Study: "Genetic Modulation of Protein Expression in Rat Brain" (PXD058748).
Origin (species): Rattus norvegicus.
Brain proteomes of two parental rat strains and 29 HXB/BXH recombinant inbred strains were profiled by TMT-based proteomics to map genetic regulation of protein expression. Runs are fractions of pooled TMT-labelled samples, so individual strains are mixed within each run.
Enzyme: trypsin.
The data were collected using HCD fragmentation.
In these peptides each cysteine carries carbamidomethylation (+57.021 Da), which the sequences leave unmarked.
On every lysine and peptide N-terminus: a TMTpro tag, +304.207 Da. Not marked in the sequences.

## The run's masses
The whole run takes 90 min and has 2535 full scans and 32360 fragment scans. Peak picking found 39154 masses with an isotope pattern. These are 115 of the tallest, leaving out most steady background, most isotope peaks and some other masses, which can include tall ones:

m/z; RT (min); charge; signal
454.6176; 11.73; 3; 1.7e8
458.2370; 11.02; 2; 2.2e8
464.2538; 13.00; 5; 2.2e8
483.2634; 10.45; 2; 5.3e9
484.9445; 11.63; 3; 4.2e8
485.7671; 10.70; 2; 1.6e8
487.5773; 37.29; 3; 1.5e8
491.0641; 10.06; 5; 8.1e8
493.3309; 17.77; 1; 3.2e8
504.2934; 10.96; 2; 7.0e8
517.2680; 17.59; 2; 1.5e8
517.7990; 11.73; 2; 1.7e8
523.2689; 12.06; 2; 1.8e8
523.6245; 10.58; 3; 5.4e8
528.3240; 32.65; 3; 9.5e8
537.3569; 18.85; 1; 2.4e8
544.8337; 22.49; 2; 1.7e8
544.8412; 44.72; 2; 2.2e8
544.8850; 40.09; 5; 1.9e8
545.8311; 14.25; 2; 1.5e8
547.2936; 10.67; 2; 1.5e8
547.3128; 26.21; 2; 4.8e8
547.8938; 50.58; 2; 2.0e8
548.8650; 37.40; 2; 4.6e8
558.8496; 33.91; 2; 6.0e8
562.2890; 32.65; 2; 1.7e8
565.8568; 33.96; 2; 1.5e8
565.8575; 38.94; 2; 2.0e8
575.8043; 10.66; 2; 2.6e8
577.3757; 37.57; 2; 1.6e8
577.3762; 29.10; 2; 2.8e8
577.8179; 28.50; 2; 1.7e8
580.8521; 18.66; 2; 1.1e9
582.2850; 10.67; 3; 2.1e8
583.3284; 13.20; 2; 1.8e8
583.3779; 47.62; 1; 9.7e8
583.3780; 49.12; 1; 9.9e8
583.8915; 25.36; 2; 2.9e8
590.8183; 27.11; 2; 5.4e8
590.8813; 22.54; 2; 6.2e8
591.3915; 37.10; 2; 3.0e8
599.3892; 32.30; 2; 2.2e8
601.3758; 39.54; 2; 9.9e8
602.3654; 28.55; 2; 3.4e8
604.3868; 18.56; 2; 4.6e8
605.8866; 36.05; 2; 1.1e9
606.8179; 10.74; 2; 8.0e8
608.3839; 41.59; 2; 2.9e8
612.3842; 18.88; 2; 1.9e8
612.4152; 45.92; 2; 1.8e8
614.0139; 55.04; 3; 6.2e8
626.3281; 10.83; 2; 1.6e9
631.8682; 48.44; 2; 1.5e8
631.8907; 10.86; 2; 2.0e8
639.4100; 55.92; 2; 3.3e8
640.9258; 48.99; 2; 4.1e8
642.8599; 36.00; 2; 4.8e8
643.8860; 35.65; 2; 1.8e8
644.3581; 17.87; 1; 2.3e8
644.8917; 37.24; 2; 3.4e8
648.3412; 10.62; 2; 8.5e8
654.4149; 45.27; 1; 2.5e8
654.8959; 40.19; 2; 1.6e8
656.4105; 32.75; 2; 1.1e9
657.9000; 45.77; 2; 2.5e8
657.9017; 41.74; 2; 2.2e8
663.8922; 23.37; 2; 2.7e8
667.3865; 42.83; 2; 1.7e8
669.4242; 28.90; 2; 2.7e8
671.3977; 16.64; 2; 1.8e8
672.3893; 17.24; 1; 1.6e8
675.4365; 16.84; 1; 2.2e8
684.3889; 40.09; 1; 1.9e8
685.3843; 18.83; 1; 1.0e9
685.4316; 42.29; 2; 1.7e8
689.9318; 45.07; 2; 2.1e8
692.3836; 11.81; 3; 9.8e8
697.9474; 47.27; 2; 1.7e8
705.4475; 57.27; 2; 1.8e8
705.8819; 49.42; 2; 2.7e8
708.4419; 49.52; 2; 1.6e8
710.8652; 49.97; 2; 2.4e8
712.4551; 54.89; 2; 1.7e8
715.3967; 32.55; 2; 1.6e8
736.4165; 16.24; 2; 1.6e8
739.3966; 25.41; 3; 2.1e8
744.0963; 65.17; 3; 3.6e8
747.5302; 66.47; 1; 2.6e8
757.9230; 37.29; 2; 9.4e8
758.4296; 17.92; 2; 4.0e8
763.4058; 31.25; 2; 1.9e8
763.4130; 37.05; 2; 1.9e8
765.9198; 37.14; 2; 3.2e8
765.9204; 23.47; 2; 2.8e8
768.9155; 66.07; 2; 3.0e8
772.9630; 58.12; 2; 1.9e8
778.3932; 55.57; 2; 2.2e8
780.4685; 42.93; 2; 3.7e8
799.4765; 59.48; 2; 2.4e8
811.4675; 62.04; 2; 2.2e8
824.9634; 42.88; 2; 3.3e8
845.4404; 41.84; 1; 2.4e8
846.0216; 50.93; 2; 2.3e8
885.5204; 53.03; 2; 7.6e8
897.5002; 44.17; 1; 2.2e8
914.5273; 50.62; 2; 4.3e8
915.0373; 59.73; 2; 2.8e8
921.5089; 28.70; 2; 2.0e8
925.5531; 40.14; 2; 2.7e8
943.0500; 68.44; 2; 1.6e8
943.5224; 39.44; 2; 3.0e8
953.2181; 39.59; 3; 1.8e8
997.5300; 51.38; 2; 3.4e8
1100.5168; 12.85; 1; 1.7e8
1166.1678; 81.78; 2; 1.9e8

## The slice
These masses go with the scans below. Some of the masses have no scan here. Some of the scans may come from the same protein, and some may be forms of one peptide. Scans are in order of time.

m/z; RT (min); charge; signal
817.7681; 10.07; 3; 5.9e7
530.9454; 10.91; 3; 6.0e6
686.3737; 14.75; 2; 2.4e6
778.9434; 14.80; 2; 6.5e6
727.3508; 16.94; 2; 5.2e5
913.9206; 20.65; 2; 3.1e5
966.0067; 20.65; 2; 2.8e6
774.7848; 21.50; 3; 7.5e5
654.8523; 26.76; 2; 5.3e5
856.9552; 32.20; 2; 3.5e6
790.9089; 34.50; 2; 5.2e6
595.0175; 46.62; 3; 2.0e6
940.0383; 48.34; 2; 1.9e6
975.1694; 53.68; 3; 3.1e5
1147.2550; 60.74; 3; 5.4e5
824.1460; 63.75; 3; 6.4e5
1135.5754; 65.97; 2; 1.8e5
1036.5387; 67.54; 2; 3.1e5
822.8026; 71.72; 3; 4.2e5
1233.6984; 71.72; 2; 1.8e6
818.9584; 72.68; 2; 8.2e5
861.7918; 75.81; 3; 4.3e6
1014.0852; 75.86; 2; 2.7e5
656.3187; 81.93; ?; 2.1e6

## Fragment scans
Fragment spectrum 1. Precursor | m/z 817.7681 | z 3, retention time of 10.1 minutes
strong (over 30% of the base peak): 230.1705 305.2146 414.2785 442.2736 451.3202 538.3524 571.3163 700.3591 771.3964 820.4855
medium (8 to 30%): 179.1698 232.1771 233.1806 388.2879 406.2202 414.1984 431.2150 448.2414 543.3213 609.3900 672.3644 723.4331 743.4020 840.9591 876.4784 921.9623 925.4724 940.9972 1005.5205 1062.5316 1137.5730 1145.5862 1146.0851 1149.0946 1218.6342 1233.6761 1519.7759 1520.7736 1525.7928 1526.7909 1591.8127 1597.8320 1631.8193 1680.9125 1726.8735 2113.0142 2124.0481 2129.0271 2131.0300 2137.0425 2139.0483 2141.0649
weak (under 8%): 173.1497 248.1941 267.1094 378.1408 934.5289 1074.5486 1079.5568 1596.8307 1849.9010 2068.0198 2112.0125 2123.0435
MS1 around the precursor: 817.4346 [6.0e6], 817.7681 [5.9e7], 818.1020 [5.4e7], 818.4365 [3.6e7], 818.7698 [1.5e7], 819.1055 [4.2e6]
Suggested sequence: HEEAPGHRPTTNPNASK 99%
Fragment ions: 305.2146 intact tag | 414.1984 internal PTTN | 414.2785 a1 | 442.2736 b1 | 448.2414 internal PGHR | 451.3202 y1 | 538.3524 y2 | 543.3213 a2 | 571.3163 b2 | 609.3900 y3 | 672.3644 a3 | 700.3591 b3 | 723.4331 y4 | 743.4020 a4 | 771.3964 b4 | 820.4855 y5 | 840.9591 y13(2+) | 876.4784 y14(2+) | 921.9623 b14(2+) | 925.4724 b6 | 934.5289 y6 | 940.9972 y15(2+) | 1005.5205 y16(2+) | 1062.5316 b7 | 1218.6342 b8 | 1233.6761 y9 | 1631.8193 b12 | 1680.9125 y13

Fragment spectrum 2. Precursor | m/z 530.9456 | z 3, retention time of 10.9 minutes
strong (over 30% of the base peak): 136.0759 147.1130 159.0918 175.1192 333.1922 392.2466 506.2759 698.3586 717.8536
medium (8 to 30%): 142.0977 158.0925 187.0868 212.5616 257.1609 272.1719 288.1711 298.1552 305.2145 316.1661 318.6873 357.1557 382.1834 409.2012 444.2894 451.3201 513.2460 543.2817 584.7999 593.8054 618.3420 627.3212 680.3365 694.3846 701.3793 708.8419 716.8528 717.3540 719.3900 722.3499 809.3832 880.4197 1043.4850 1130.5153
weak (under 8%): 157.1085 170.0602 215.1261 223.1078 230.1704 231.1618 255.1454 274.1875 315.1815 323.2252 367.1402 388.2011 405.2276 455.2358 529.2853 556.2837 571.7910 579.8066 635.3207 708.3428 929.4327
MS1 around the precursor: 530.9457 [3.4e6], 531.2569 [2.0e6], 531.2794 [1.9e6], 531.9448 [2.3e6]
Suggested sequence: RSYASSETMVR 99%
Fragment ions: 136.0759 immonium Y | 157.1085 y1-H2O | 158.0925 y1-NH3 | 175.1192 y1 | 231.1618 b1(2+) | 257.1609 y2-NH3 | 274.1875 y2 | 305.2145 intact tag | 388.2011 y3-NH3 | 405.2276 y3 | 506.2759 y4 | 543.2817 b7(2+) | 584.7999 b8-H2O(2+) | 593.8054 b8(2+) | 635.3207 y5 | 694.3846 b3-NH3 | 722.3499 y6 | 809.3832 y7 | 880.4197 y8 | 1043.4850 y9 | 1130.5153 y10

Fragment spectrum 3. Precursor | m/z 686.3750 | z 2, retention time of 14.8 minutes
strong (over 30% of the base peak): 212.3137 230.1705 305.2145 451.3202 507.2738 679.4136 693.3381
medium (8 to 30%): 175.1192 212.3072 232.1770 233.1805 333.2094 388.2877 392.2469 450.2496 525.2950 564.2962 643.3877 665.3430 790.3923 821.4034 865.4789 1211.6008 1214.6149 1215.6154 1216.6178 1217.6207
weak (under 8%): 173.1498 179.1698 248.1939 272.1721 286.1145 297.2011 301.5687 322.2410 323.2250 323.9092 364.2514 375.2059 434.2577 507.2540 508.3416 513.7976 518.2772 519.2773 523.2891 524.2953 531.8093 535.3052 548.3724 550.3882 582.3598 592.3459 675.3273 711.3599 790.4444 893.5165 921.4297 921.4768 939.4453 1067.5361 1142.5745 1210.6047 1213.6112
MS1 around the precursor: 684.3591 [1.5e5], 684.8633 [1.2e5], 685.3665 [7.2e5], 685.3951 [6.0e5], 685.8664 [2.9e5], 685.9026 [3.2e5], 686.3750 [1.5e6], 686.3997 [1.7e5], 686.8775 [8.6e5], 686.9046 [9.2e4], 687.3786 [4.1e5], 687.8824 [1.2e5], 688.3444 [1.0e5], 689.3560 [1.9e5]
Suggested sequence: SDGEPMK 85%
Fragment ions: 305.2145 intact tag | 364.2514 a1 | 392.2469 b1 | 451.3202 y1 | 507.2738 b2 | 564.2962 b3 | 582.3598 y2 | 665.3430 a4 | 675.3273 b4-H2O | 679.4136 y3 | 693.3381 b4 | 790.3923 b5 | 790.4444 y4-H2O | 865.4789 y5 | 921.4297 b6

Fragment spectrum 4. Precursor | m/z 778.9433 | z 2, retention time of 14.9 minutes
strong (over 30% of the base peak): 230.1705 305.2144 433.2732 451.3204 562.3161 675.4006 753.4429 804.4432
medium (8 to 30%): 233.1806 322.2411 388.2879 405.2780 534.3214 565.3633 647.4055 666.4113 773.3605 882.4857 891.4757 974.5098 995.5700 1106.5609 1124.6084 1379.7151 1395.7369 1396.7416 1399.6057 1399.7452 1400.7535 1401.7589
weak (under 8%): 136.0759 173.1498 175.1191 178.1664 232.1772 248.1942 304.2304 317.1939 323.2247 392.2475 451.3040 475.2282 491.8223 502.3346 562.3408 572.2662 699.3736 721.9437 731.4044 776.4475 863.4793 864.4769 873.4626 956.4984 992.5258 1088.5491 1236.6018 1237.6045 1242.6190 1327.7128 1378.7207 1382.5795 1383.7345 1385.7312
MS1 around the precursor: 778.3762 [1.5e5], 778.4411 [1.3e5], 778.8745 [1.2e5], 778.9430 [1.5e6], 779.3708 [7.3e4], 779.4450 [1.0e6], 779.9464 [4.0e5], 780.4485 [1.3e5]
Suggested sequence: QEIESTNK 99%
Fragment ions: 305.2144 intact tag | 405.2780 a1 | 433.2732 b1 | 451.3204 y1 | 534.3214 a2 | 562.3161 b2 | 565.3633 y2 | 647.4055 a3 | 666.4113 y3 | 675.4006 b3 | 753.4429 y4 | 776.4475 a4 | 804.4432 b4 | 863.4793 a5 | 864.4769 y5-H2O | 873.4626 b5-H2O | 882.4857 y5 | 891.4757 b5 | 974.5098 b6-H2O | 992.5258 b6 | 995.5700 y6 | 1088.5491 b7-H2O | 1106.5609 b7 | 1124.6084 y7

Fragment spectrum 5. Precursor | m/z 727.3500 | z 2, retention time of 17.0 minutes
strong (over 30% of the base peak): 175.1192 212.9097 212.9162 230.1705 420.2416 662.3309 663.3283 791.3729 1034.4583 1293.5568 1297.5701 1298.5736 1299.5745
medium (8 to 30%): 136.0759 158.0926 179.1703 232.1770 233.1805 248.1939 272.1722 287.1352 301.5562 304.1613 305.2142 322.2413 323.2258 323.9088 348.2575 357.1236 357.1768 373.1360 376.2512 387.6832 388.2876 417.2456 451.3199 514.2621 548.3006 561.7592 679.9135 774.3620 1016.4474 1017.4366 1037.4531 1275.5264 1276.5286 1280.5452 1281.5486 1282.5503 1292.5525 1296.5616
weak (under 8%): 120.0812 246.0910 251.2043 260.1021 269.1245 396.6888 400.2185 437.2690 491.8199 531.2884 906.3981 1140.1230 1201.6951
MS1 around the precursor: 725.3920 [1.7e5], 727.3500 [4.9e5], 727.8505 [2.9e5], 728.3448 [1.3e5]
Suggested sequence: DQDEMNLER 99%
Fragment ions: 158.0926 y1-NH3 | 175.1192 y1 | 246.0910 internal MN | 287.1352 y2-NH3 | 304.1613 y2 | 305.2142 intact tag | 357.1768 internal NLE | 373.1360 internal QDE | 400.2185 y3-NH3 | 417.2456 y3 | 420.2416 b1 | 514.2621 y4-NH3 | 531.2884 y4 | 548.3006 b2 | 662.3309 y5 | 663.3283 b3 | 774.3620 b4-H2O | 791.3729 y6 | 906.3981 y7 | 1016.4474 y8-H2O | 1017.4366 y8-NH3 | 1034.4583 y8 | 1037.4531 b6

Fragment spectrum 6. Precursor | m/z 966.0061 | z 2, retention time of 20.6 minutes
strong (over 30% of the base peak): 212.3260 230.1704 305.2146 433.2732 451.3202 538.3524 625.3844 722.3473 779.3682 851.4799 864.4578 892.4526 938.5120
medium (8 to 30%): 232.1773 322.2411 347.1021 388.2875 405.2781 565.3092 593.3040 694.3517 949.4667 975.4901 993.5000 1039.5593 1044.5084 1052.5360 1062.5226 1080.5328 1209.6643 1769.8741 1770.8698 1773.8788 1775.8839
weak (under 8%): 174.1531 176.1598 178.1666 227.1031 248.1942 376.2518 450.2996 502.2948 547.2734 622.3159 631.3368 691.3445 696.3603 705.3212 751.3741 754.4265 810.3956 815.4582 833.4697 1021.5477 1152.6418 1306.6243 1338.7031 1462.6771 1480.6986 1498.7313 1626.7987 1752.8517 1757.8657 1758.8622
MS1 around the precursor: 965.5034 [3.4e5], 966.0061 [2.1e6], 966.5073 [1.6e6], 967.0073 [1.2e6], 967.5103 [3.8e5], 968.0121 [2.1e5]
Suggested sequence: QCEGITSPESSK 99%
Fragment ions: 227.1031 internal PE | 305.2146 intact tag | 347.1021 internal CEG | 405.2781 a1 | 433.2732 b1 | 451.3202 y1 | 538.3524 y2 | 565.3092 a2 | 593.3040 b2 | 625.3844 y3 | 694.3517 a3 | 705.3212 b3-NH3 | 722.3473 b3 | 751.3741 a4 | 754.4265 y4 | 779.3682 b4 | 833.4697 y5-H2O | 851.4799 y5 | 864.4578 a5 | 892.4526 b5 | 938.5120 y6 | 975.4901 b6-H2O | 993.5000 b6 | 1021.5477 y7-H2O | 1039.5593 y7 | 1052.5360 a7 | 1062.5226 b7-H2O | 1080.5328 b7 | 1152.6418 y8 | 1209.6643 y9 | 1306.6243 b9 | 1338.7031 y10 | 1462.6771 b11-H2O | 1480.6986 b11 | 1498.7313 y11

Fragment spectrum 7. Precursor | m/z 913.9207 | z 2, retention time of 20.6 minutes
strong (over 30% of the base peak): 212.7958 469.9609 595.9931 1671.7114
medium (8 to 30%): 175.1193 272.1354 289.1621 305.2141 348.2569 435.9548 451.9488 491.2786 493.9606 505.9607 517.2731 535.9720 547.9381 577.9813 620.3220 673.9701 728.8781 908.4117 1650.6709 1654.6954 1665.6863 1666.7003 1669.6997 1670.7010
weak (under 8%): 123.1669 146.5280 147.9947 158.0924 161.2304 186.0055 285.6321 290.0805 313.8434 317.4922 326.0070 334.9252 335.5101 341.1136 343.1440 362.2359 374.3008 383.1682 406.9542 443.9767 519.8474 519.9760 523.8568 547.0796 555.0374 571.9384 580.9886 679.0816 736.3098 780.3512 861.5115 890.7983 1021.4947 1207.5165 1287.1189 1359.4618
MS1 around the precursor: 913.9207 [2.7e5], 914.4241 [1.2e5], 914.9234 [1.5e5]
Suggested sequence: GEECQLCEVENR 99%
Fragment ions: 158.0924 y1-NH3 | 175.1193 y1 | 272.1354 y2-NH3 | 289.1621 y2 | 305.2141 intact tag | 362.2359 b1 | 491.2786 b2 | 517.2731 y4 | 620.3220 b3 | 780.3512 b4 | 908.4117 b5 | 1021.4947 b6 | 1207.5165 y9

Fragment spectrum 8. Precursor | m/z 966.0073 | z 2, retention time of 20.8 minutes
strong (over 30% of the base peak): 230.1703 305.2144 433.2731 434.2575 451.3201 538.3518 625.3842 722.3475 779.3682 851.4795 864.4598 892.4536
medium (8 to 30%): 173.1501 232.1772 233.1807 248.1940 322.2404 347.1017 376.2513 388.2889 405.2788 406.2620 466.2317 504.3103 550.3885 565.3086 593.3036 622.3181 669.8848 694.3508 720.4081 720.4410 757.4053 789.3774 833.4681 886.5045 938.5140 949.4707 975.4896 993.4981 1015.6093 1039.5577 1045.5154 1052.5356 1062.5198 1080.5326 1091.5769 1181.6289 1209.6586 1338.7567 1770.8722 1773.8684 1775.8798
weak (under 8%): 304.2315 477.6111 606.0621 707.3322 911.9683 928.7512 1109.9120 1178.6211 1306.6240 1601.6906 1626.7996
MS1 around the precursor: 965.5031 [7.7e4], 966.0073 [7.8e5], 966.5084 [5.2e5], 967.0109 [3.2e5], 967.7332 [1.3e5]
Same precursor as scan 6 and at about the same time. Shared peaks include scan 6's b9, y1, y2, y3, y5, y6, y7 and y9.
Suggested sequence: QCEGITSPESSK 99%
Fragment ions: 305.2144 intact tag | 347.1017 internal CEG | 405.2788 a1 | 433.2731 b1 | 451.3201 y1 | 538.3518 y2 | 565.3086 a2 | 593.3036 b2 | 625.3842 y3 | 694.3508 a3 | 722.3475 b3 | 779.3682 b4 | 833.4681 y5-H2O | 851.4795 y5 | 864.4598 a5 | 892.4536 b5 | 938.5140 y6 | 975.4896 b6-H2O | 993.4981 b6 | 1039.5577 y7 | 1052.5356 a7 | 1062.5198 b7-H2O | 1080.5326 b7 | 1209.6586 y9 | 1306.6240 b9

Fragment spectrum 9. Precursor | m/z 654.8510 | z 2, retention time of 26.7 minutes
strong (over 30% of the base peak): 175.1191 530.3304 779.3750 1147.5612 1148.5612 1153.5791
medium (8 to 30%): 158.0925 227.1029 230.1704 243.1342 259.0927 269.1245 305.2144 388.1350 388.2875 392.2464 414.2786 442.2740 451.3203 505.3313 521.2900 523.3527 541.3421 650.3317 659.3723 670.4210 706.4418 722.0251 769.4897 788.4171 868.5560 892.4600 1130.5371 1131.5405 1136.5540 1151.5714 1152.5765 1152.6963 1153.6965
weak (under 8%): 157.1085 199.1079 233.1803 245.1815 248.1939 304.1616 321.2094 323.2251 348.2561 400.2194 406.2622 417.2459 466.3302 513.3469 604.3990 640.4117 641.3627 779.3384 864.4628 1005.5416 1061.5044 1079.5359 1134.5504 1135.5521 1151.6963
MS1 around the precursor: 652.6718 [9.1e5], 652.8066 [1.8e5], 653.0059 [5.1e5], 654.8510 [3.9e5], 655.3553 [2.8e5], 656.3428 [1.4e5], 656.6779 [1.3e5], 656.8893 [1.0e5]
Suggested sequence: SEEELLER 99%
Fragment ions: 157.1085 y1-H2O | 158.0925 y1-NH3 | 175.1191 y1 | 304.1616 y2 | 305.2144 intact tag | 388.1350 internal EEE | 392.2464 b1 | 400.2194 y3-NH3 | 417.2459 y3 | 521.2900 b2 | 530.3304 y4 | 641.3627 y5-H2O | 650.3317 b3 | 659.3723 y5 | 779.3750 b4 | 788.4171 y6 | 864.4628 a5 | 892.4600 b5 | 1005.5416 b6

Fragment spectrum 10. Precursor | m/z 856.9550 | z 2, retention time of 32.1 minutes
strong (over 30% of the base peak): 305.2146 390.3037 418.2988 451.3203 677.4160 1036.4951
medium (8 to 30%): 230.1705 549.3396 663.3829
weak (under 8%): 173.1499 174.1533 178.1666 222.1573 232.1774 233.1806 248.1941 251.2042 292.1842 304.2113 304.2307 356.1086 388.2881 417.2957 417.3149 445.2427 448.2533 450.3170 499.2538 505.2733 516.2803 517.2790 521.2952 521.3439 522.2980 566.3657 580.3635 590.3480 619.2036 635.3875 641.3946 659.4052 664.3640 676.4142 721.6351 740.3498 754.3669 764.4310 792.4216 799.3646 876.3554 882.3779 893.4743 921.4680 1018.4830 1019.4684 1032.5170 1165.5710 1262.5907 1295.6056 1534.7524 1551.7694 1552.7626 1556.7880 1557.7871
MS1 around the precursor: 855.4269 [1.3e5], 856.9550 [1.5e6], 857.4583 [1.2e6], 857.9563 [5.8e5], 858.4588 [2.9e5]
Suggested sequence: IMNEEDPEK 99%
Fragment ions: 305.2146 intact tag | 390.3037 a1 | 418.2988 b1 | 451.3203 y1 | 521.3439 a2 | 549.3396 b2 | 580.3635 y2 | 635.3875 a3 | 659.4052 y3-H2O | 663.3829 b3 | 677.4160 y3 | 764.4310 a4 | 792.4216 b4 | 893.4743 a5 | 921.4680 b5 | 1018.4830 b6-H2O | 1019.4684 b6-NH3 | 1032.5170 y6-H2O | 1036.4951 b6 | 1262.5907 b8 | 1295.6056 y8

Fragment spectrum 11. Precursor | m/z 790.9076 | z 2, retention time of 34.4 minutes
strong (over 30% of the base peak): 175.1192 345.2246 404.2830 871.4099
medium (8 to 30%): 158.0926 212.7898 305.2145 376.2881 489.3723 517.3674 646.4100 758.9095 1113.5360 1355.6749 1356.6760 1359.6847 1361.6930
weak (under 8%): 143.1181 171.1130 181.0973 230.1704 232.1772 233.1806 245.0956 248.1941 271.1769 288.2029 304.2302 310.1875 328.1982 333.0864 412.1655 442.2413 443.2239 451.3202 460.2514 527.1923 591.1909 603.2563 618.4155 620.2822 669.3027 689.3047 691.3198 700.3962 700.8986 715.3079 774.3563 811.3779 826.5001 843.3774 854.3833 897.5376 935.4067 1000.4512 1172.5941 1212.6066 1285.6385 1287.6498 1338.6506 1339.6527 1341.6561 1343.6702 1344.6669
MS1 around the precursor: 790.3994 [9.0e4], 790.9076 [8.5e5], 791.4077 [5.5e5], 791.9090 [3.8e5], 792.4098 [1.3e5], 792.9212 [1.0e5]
Suggested sequence: VIEPM(+15.99)ACDGLR 99%
Fragment ions: 143.1181 internal GL-CO | 158.0926 y1-NH3 | 171.1130 internal GL | 175.1192 y1 | 245.0956 internal PM(+15.99) | 271.1769 y2-NH3 | 288.2029 y2 | 305.2145 intact tag | 328.1982 y3-NH3 | 333.0864 internal CDG | 345.2246 y3 | 376.2881 a1 | 404.2830 b1 | 442.2413 y4-H2O | 443.2239 y4-NH3 | 460.2514 y4 | 489.3723 a2 | 517.3674 b2 | 591.1909 internal PM(+15.99)ACD | 603.2563 y5-NH3 | 618.4155 a3 | 620.2822 y5 | 646.4100 b3 | 691.3198 y6 | 758.9095 parent-CH4SO(2+) | 774.3563 y7-CH4SO | 826.5001 b5-CH4SO | 871.4099 y8-CH4SO | 897.5376 b6-CH4SO | 935.4067 y8 | 1000.4512 y9-CH4SO | 1113.5360 y10-CH4SO | 1172.5941 b8-CH4SO

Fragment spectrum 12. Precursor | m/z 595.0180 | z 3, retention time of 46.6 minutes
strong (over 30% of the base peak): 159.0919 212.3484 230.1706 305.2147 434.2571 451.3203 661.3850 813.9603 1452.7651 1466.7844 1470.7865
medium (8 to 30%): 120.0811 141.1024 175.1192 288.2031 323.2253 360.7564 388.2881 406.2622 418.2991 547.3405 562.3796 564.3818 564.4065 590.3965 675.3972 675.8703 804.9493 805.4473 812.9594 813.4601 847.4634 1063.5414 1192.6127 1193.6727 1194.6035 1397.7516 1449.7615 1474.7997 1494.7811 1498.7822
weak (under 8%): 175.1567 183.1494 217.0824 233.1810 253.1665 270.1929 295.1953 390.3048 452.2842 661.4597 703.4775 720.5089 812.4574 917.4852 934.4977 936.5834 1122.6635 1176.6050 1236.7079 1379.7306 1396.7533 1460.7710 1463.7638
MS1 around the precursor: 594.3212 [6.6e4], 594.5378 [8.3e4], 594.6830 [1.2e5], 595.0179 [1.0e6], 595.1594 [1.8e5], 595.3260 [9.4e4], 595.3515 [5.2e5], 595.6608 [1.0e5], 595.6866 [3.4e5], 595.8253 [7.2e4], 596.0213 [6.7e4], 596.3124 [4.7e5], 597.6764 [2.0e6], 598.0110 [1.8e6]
Suggested sequence: ELNWSELRK 99%
Fragment ions: 159.0919 immonium W | 305.2147 intact tag | 360.7564 y3(2+) | 406.2622 a1 | 434.2571 b1 | 451.3203 y1 | 547.3405 b2 | 590.3965 y2-NH3 | 661.3850 b3 | 675.3972 y8(2+) | 703.4775 y3-NH3 | 720.5089 y3 | 847.4634 b4 | 934.4977 b5 | 936.5834 y5 | 1063.5414 b6 | 1122.6635 y6 | 1236.7079 y7

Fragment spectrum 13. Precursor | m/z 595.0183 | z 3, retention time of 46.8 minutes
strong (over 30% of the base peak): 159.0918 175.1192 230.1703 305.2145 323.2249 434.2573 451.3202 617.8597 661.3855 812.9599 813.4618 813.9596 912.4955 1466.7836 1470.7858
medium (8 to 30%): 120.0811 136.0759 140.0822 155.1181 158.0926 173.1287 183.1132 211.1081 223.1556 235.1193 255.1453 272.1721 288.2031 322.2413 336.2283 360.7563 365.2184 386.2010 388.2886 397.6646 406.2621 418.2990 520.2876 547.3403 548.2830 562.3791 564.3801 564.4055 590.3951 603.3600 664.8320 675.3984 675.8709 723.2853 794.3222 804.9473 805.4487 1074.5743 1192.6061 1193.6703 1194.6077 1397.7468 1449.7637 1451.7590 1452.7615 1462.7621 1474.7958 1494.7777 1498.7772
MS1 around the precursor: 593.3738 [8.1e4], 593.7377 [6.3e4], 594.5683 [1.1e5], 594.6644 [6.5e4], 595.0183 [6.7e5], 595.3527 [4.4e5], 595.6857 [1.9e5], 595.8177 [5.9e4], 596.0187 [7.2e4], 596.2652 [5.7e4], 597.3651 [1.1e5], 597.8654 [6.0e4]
The same precursor as scan 12 and at about the same time. Shared peaks include scan 12's b1, b2, b3, y1, y3(2+) and y8(2+).
Suggested sequence: ELNWSELRK 98%
Fragment ions: 159.0918 immonium W | 305.2145 intact tag | 360.7563 y3(2+) | 406.2621 a1 | 434.2573 b1 | 451.3202 y1 | 547.3403 b2 | 590.3951 y2-NH3 | 661.3855 b3 | 675.3984 y8(2+)

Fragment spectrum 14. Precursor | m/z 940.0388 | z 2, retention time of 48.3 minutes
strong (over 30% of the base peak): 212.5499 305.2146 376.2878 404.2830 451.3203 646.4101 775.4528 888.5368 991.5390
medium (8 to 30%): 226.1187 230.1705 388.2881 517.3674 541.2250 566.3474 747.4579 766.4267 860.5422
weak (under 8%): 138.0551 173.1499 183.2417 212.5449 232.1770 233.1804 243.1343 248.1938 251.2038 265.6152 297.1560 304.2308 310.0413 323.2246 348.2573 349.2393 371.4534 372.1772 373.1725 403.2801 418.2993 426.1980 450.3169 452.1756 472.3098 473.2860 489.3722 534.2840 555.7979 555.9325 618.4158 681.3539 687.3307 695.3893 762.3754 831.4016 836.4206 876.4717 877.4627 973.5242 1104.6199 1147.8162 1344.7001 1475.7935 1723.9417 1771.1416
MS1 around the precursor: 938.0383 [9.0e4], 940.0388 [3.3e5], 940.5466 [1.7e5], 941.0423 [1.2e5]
Suggested sequence: VIEEIPQAEDK 99%
Fragment ions: 226.1187 internal PQ | 243.1343 internal IE | 297.1560 internal PQA | 305.2146 intact tag | 372.1772 internal IEE | 376.2878 a1 | 404.2830 b1 | 426.1980 internal PQAE | 451.3203 y1 | 489.3722 a2 | 517.3674 b2 | 541.2250 internal PQAED | 566.3474 y2 | 618.4158 a3 | 646.4101 b3 | 695.3893 y3 | 747.4579 a4 | 766.4267 y4 | 775.4528 b4 | 860.5422 a5 | 876.4717 y5-H2O | 877.4627 y5-NH3 | 888.5368 b5 | 973.5242 y6-H2O | 991.5390 y6 | 1104.6199 y7 | 1344.7001 y9-H2O | 1475.7935 y10

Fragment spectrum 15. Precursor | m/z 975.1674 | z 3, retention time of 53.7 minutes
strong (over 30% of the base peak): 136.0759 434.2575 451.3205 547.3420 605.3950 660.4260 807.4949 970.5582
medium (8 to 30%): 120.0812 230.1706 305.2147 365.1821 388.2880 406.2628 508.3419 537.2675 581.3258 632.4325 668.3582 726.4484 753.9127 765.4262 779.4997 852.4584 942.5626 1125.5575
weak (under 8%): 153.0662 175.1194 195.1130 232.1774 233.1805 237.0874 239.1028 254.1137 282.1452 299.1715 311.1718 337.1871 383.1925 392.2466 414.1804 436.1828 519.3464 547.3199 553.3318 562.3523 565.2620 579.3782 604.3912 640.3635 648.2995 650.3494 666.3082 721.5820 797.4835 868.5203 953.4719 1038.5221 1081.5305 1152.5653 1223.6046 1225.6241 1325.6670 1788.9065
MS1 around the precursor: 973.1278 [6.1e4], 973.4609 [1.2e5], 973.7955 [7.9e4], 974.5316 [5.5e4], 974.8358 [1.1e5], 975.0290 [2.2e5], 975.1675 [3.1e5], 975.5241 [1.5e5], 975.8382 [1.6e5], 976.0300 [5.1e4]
Suggested sequence: ELLFYPPSM(+15.99)EATVSGESCPGK 99%
Fragment ions: 120.0812 immonium F | 136.0759 immonium Y | 195.1130 internal PP | 282.1452 internal PPS | 305.2147 intact tag | 406.2628 a1 | 434.2575 b1 | 451.3205 y1 | 508.3419 y2 | 519.3464 a2 | 547.3420 b2 | 605.3950 y3 | 632.4325 a3 | 660.4260 b3 | 765.4262 y4 | 779.4997 a4 | 807.4949 b4 | 852.4584 y5 | 942.5626 a5 | 970.5582 b5 | 1038.5221 y7 | 1125.5575 y8 | 1325.6670 y10

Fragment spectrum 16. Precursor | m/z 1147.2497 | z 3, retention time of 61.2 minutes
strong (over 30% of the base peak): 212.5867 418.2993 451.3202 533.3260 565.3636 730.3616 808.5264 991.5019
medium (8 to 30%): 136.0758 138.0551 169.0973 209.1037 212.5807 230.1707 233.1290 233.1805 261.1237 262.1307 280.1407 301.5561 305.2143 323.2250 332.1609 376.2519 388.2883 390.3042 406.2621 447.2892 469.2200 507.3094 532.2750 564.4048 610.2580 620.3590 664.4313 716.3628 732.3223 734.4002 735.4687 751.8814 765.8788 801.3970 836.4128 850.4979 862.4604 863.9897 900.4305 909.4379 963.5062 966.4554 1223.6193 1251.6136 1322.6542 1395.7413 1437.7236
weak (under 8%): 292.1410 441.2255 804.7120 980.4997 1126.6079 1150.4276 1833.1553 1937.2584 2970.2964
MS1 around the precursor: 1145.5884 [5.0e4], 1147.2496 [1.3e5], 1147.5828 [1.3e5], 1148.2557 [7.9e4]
Suggested sequence: IDSNQEPYAHAASENIPATFEDAVNK 99%
Fragment ions: 136.0758 immonium Y | 169.0973 internal PA | 209.1037 internal AH | 233.1290 internal PY-CO | 261.1237 internal PY | 280.1407 internal AHA | 305.2143 intact tag | 332.1609 internal PYA | 390.3042 a1 | 418.2993 b1 | 451.3202 y1 | 469.2200 internal PYAH | 533.3260 b2 | 565.3636 y2 | 620.3590 b3 | 664.4313 y3 | 730.3616 b10(2+) | 734.4002 b4 | 735.4687 y4 | 765.8788 b11(2+) | 801.3970 b12(2+) | 850.4979 y5 | 862.4604 b5 | 900.4305 b14-H2O(2+) | 909.4379 b14(2+) | 963.5062 a6 | 966.4554 b15(2+) | 991.5019 b6 | 1126.6079 y7 | 1223.6193 a8 | 1251.6136 b8 | 1322.6542 b9 | 1395.7413 y10

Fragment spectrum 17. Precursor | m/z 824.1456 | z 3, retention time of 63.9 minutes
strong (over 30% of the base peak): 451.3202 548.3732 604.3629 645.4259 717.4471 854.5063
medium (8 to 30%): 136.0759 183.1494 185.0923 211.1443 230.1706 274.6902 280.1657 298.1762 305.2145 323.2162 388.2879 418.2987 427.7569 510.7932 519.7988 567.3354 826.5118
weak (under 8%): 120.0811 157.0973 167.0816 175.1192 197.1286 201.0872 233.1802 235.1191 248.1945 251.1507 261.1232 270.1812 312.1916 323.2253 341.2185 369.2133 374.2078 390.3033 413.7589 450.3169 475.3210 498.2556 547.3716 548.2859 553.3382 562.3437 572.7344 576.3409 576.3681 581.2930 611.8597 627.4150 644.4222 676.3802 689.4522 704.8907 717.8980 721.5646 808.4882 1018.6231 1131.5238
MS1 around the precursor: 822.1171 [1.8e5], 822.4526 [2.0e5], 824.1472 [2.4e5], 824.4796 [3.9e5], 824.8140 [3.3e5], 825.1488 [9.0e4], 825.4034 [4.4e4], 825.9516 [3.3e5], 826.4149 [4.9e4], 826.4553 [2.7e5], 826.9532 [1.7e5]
Suggested sequence: IGELHPSLAETPLYPPK 99%
Fragment ions: 136.0759 immonium Y | 157.0973 internal PS-CO | 167.0816 internal PS-H2O | 183.1494 internal PL-CO | 185.0923 internal PS | 201.0872 internal AE | 211.1443 internal PL | 235.1191 internal HP | 251.1507 internal LH | 261.1232 internal YP | 274.6902 y2(2+) | 280.1657 internal PSL-H2O | 298.1762 internal PSL | 305.2145 intact tag | 312.1916 internal TPL | 323.2162 y3(2+) | 369.2133 internal PSLA | 374.2078 internal PLY | 390.3033 a1 | 418.2987 b1 | 427.7569 b5(2+) | 451.3202 y1 | 475.3210 b2 | 498.2556 internal PSLAE | 510.7932 b7-H2O(2+) | 519.7988 b7(2+) | 548.3732 y2 | 567.3354 b8-H2O(2+) | 576.3409 b8(2+) | 576.3681 a3 | 604.3629 b3 | 611.8597 b9(2+) | 627.4150 y3-H2O | 645.4259 y3 | 676.3802 b10(2+) | 689.4522 a4 | 717.4471 b4 | 717.8980 b11-H2O(2+) | 808.4882 y4 | 826.5118 a5 | 854.5063 b5 | 1018.6231 y6

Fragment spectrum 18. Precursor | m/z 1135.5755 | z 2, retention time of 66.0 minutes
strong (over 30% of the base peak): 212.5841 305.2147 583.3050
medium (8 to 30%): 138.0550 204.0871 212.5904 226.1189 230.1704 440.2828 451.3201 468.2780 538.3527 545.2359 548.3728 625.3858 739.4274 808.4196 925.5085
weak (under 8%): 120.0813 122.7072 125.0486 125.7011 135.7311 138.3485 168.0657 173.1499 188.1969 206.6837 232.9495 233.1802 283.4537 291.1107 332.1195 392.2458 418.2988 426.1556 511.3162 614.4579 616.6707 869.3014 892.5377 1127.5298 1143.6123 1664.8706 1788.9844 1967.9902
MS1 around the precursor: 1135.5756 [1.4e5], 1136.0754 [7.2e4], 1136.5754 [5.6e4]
Suggested sequence: YDPQFGDAFWNSSK 99%
Fragment ions: 120.0813 immonium F | 226.1189 internal PQ | 305.2147 intact tag | 440.2828 a1 | 451.3201 y1 | 468.2780 b1 | 538.3527 y2 | 545.2359 internal PQFGD | 583.3050 b2 | 625.3858 y3 | 739.4274 y4 | 808.4196 b4 | 925.5085 y5 | 1127.5298 b7 | 1143.6123 y7

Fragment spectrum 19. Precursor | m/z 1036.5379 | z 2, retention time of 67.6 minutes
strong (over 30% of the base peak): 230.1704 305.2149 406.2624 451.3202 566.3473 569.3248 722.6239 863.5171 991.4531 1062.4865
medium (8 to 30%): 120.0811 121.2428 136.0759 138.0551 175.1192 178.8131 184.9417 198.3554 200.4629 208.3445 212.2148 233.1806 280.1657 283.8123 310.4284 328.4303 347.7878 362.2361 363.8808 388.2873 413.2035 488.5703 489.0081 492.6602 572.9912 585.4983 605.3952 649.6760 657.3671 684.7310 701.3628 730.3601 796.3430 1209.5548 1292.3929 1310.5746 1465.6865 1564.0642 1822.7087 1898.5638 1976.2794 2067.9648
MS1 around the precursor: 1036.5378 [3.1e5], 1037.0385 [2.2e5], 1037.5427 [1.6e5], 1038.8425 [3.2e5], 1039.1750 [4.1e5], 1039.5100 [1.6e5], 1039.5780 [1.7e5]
Suggested sequence: TYCFDAFPSIDK 99%
Fragment ions: 120.0811 immonium F | 136.0759 immonium Y | 305.2149 intact tag | 406.2624 b1 | 413.2035 internal PSID | 451.3202 y1 | 566.3473 y2 | 569.3248 b2 | 701.3628 a3 | 863.5171 y5 | 991.4531 b5 | 1062.4865 b6 | 1209.5548 b7

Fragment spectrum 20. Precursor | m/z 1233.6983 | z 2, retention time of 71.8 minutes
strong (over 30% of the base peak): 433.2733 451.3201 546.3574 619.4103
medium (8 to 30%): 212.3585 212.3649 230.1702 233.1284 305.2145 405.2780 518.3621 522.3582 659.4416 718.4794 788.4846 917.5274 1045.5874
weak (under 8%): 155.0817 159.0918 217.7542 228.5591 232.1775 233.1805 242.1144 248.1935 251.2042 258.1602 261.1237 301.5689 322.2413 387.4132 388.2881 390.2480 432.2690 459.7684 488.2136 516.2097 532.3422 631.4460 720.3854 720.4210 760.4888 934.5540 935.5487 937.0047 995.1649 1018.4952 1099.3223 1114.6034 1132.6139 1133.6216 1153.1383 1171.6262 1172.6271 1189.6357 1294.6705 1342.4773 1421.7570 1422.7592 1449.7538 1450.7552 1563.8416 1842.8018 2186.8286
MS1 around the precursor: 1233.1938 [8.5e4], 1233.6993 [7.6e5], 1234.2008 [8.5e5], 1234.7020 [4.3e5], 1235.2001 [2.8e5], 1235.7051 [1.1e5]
Suggested sequence: QIIEEQSGPYIWVPAK 99%
Fragment ions: 155.0817 internal GP | 159.0918 immonium W | 233.1284 internal PY-CO | 242.1144 internal SGP | 261.1237 internal PY | 305.2145 intact tag | 405.2780 a1 | 433.2733 b1 | 451.3201 y1 | 518.3621 a2 | 522.3582 y2 | 546.3574 b2 | 619.4103 y3 | 631.4460 a3 | 659.4416 b3 | 718.4794 y4 | 760.4888 a4 | 788.4846 b4 | 917.5274 b5 | 1045.5874 b6 | 1114.6034 b7-H2O | 1132.6139 b7 | 1171.6262 b8-H2O | 1172.6271 b8-H2O M+1 | 1189.6357 b8 | 1421.7570 a10 | 1422.7592 a10 M+1 | 1449.7538 b10 | 1450.7552 b10 M+1

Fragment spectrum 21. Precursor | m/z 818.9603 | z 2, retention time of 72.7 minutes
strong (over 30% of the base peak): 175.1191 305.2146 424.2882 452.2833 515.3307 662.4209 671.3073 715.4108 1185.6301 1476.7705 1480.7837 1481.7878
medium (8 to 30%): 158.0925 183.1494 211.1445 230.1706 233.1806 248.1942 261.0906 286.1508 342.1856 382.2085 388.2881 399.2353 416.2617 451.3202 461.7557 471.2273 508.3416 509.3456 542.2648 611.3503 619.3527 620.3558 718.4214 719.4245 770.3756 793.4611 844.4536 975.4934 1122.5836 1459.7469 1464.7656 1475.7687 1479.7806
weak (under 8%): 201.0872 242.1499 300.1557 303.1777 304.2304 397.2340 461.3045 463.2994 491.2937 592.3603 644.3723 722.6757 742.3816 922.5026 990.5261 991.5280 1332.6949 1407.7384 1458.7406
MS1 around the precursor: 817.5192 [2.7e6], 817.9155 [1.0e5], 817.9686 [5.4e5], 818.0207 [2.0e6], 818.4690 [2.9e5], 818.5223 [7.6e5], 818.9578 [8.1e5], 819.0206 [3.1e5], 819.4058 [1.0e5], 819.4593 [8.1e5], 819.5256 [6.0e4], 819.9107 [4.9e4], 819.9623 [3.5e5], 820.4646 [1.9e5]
Suggested sequence: FPLMEAEVLQR 99%
Fragment ions: 158.0925 y1-NH3 | 175.1191 y1 | 183.1494 internal PL-CO | 201.0872 internal EA | 211.1445 internal PL | 242.1499 internal LQ | 261.0906 internal ME | 286.1508 y2-NH3 | 300.1557 internal AEV | 303.1777 y2 | 305.2146 intact tag | 342.1856 internal PLM | 399.2353 y3-NH3 | 416.2617 y3 | 424.2882 a1 | 452.2833 b1 | 471.2273 internal PLME | 515.3307 y4 | 542.2648 internal PLMEA | 644.3723 y5 | 662.4209 b3 | 671.3073 internal PLMEAE | 715.4108 y6 | 793.4611 b4 | 844.4536 y7 | 922.5026 b5 | 975.4934 y8 | 1122.5836 b7 | 1185.6301 y10

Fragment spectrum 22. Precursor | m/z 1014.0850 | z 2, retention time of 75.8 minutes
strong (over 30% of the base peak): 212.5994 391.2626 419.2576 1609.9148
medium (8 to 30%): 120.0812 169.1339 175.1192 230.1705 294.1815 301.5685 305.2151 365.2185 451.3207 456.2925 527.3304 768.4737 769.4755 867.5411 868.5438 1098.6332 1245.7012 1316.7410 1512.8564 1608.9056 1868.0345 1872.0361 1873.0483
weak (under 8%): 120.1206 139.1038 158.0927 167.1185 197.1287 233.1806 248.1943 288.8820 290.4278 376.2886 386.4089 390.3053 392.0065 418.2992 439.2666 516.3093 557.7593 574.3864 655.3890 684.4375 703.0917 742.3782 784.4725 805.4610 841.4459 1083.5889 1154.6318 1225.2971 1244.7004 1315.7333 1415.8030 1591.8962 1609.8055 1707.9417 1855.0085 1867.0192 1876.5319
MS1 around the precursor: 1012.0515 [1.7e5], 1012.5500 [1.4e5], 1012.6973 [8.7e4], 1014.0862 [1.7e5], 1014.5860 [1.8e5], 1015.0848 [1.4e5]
Suggested sequence: NPPVAFTEVLQAPAIR 99%
Fragment ions: 120.0812 immonium F | 158.0927 y1-NH3 | 175.1192 y1 | 294.1815 internal PPV | 305.2151 intact tag | 365.2185 internal PPVA | 391.2626 a1 | 419.2576 b1 | 439.2666 y4-NH3 | 456.2925 y4 | 516.3093 b2 | 527.3304 y5 | 655.3890 y6 | 768.4737 y7 | 867.5411 y8 | 868.5438 y8 M+1 | 1244.7004 y11 | 1315.7333 y12 | 1591.8962 y15-NH3 | 1608.9056 y15

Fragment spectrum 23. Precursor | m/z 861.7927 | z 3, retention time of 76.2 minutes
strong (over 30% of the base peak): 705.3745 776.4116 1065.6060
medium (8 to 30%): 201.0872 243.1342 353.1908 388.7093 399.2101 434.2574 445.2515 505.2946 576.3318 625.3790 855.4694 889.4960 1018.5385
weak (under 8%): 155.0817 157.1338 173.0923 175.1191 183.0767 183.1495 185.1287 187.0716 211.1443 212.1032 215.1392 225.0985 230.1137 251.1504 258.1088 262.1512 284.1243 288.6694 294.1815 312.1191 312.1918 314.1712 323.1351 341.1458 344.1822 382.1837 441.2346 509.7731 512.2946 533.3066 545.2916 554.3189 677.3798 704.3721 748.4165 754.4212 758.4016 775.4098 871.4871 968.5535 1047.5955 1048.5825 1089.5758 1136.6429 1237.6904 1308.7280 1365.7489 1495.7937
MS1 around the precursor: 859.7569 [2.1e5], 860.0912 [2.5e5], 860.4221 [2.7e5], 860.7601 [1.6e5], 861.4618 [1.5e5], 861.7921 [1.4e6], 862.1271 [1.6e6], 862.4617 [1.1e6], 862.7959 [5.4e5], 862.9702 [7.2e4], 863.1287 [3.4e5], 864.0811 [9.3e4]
Suggested sequence: EAAEAIEAEGATAPLTELLHSR 99%
Fragment ions: 155.0817 internal AT-H2O | 157.1338 internal AI-CO | 173.0923 internal AT | 175.1191 y1 | 183.0767 internal AE-H2O | 183.1495 internal PL-CO | 185.1287 internal AI | 187.0716 internal EG | 201.0872 internal AE | 211.1443 internal PL | 212.1032 internal GAT-H2O | 215.1392 internal LT | 225.0985 internal HS | 230.1137 internal GAT | 243.1342 internal IE | 251.1504 internal LH | 258.1088 internal AEG | 262.1512 y2 | 294.1815 internal PLT-H2O | 312.1918 internal PLT | 314.1712 internal EAI | 344.1822 internal LTE | 382.1837 y3-NH3 | 399.2101 y3 | 434.2574 b1 | 441.2346 internal PLTE | 505.2946 b2 | 512.2946 y4 | 533.3066 y9(2+) | 554.3189 internal PLTEL | 576.3318 b3 | 625.3790 y5 | 677.3798 a4 | 705.3745 b4 | 748.4165 a5 | 754.4212 y6 | 758.4016 b5-H2O | 776.4116 b5 | 855.4694 y7 | 871.4871 b6-H2O | 889.4960 b6 | 968.5535 y8 | 1018.5385 b7 | 1047.5955 y9-H2O | 1048.5825 y9-NH3 | 1065.6060 y9 | 1089.5758 b8 | 1136.6429 y10 | 1237.6904 y11 | 1308.7280 y12 | 1365.7489 y13

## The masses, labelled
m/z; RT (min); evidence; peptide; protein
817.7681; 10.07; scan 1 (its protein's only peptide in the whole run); HEEAPGHRPTTNPNASK; Csrp1 (rests on one peptide)
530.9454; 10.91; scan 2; RSYASSETMVR; Gfap
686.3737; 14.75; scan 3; SDGEPMK; Nomo1
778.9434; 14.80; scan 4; QEIESTNK; Itsn1
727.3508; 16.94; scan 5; DQDEMNLER; Sh3pxd2b
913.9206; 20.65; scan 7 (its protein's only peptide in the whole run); GEECQLCEVENR; Atrn (rests on one peptide)
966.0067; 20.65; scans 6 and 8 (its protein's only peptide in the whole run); QCEGITSPESSK; Ppme1 (rests on one peptide)
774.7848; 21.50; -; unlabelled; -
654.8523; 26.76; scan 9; SEEELLER; Sh3pxd2b
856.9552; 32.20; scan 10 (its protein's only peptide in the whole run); IMNEEDPEK; Ccdc47 (rests on one peptide)
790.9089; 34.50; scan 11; VIEPM(+15.99)ACDGLR; Atp2b2
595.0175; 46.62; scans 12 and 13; ELNWSELRK; Gpd2
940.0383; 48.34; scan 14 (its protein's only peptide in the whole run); VIEEIPQAEDK; Tnfrsf21 (rests on one peptide)
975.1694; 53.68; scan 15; ELLFYPPSM(+15.99)EATVSGESCPGK; Nomo1
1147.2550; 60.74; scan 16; IDSNQEPYAHAASENIPATFEDAVNK; Me2
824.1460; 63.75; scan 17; IGELHPSLAETPLYPPK; Lrrc7
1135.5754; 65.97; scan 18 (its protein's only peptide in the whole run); YDPQFGDAFWNSSK; Gpat4 (rests on one peptide)
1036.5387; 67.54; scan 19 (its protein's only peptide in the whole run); TYCFDAFPSIDK; Abhd17c (rests on one peptide)
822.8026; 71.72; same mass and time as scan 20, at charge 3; QIIEEQSGPYIWVPAK; Dlg1
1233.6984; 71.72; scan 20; QIIEEQSGPYIWVPAK; Dlg1
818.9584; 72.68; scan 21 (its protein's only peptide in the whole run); FPLMEAEVLQR; Klhl22 (rests on one peptide)
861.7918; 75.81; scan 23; EAAEAIEAEGATAPLTELLHSR; Ctnnb1
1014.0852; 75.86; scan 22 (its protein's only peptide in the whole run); NPPVAFTEVLQAPAIR; Ppp1r3f (rests on one peptide)
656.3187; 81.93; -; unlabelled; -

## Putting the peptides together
- Scans 3 and 15: 2 peptides of Nodal modulator 1 (Nomo1, D3ZSA9). These scans cover residues 217-223 and 763-783 of its 1230 residues.
- Scans 5 and 9: 2 peptides of SH3 and PX domain-containing protein 2B (Sh3pxd2b, M0RCP2). These scans cover residues 264-272 and 560-567 of its 935 residues.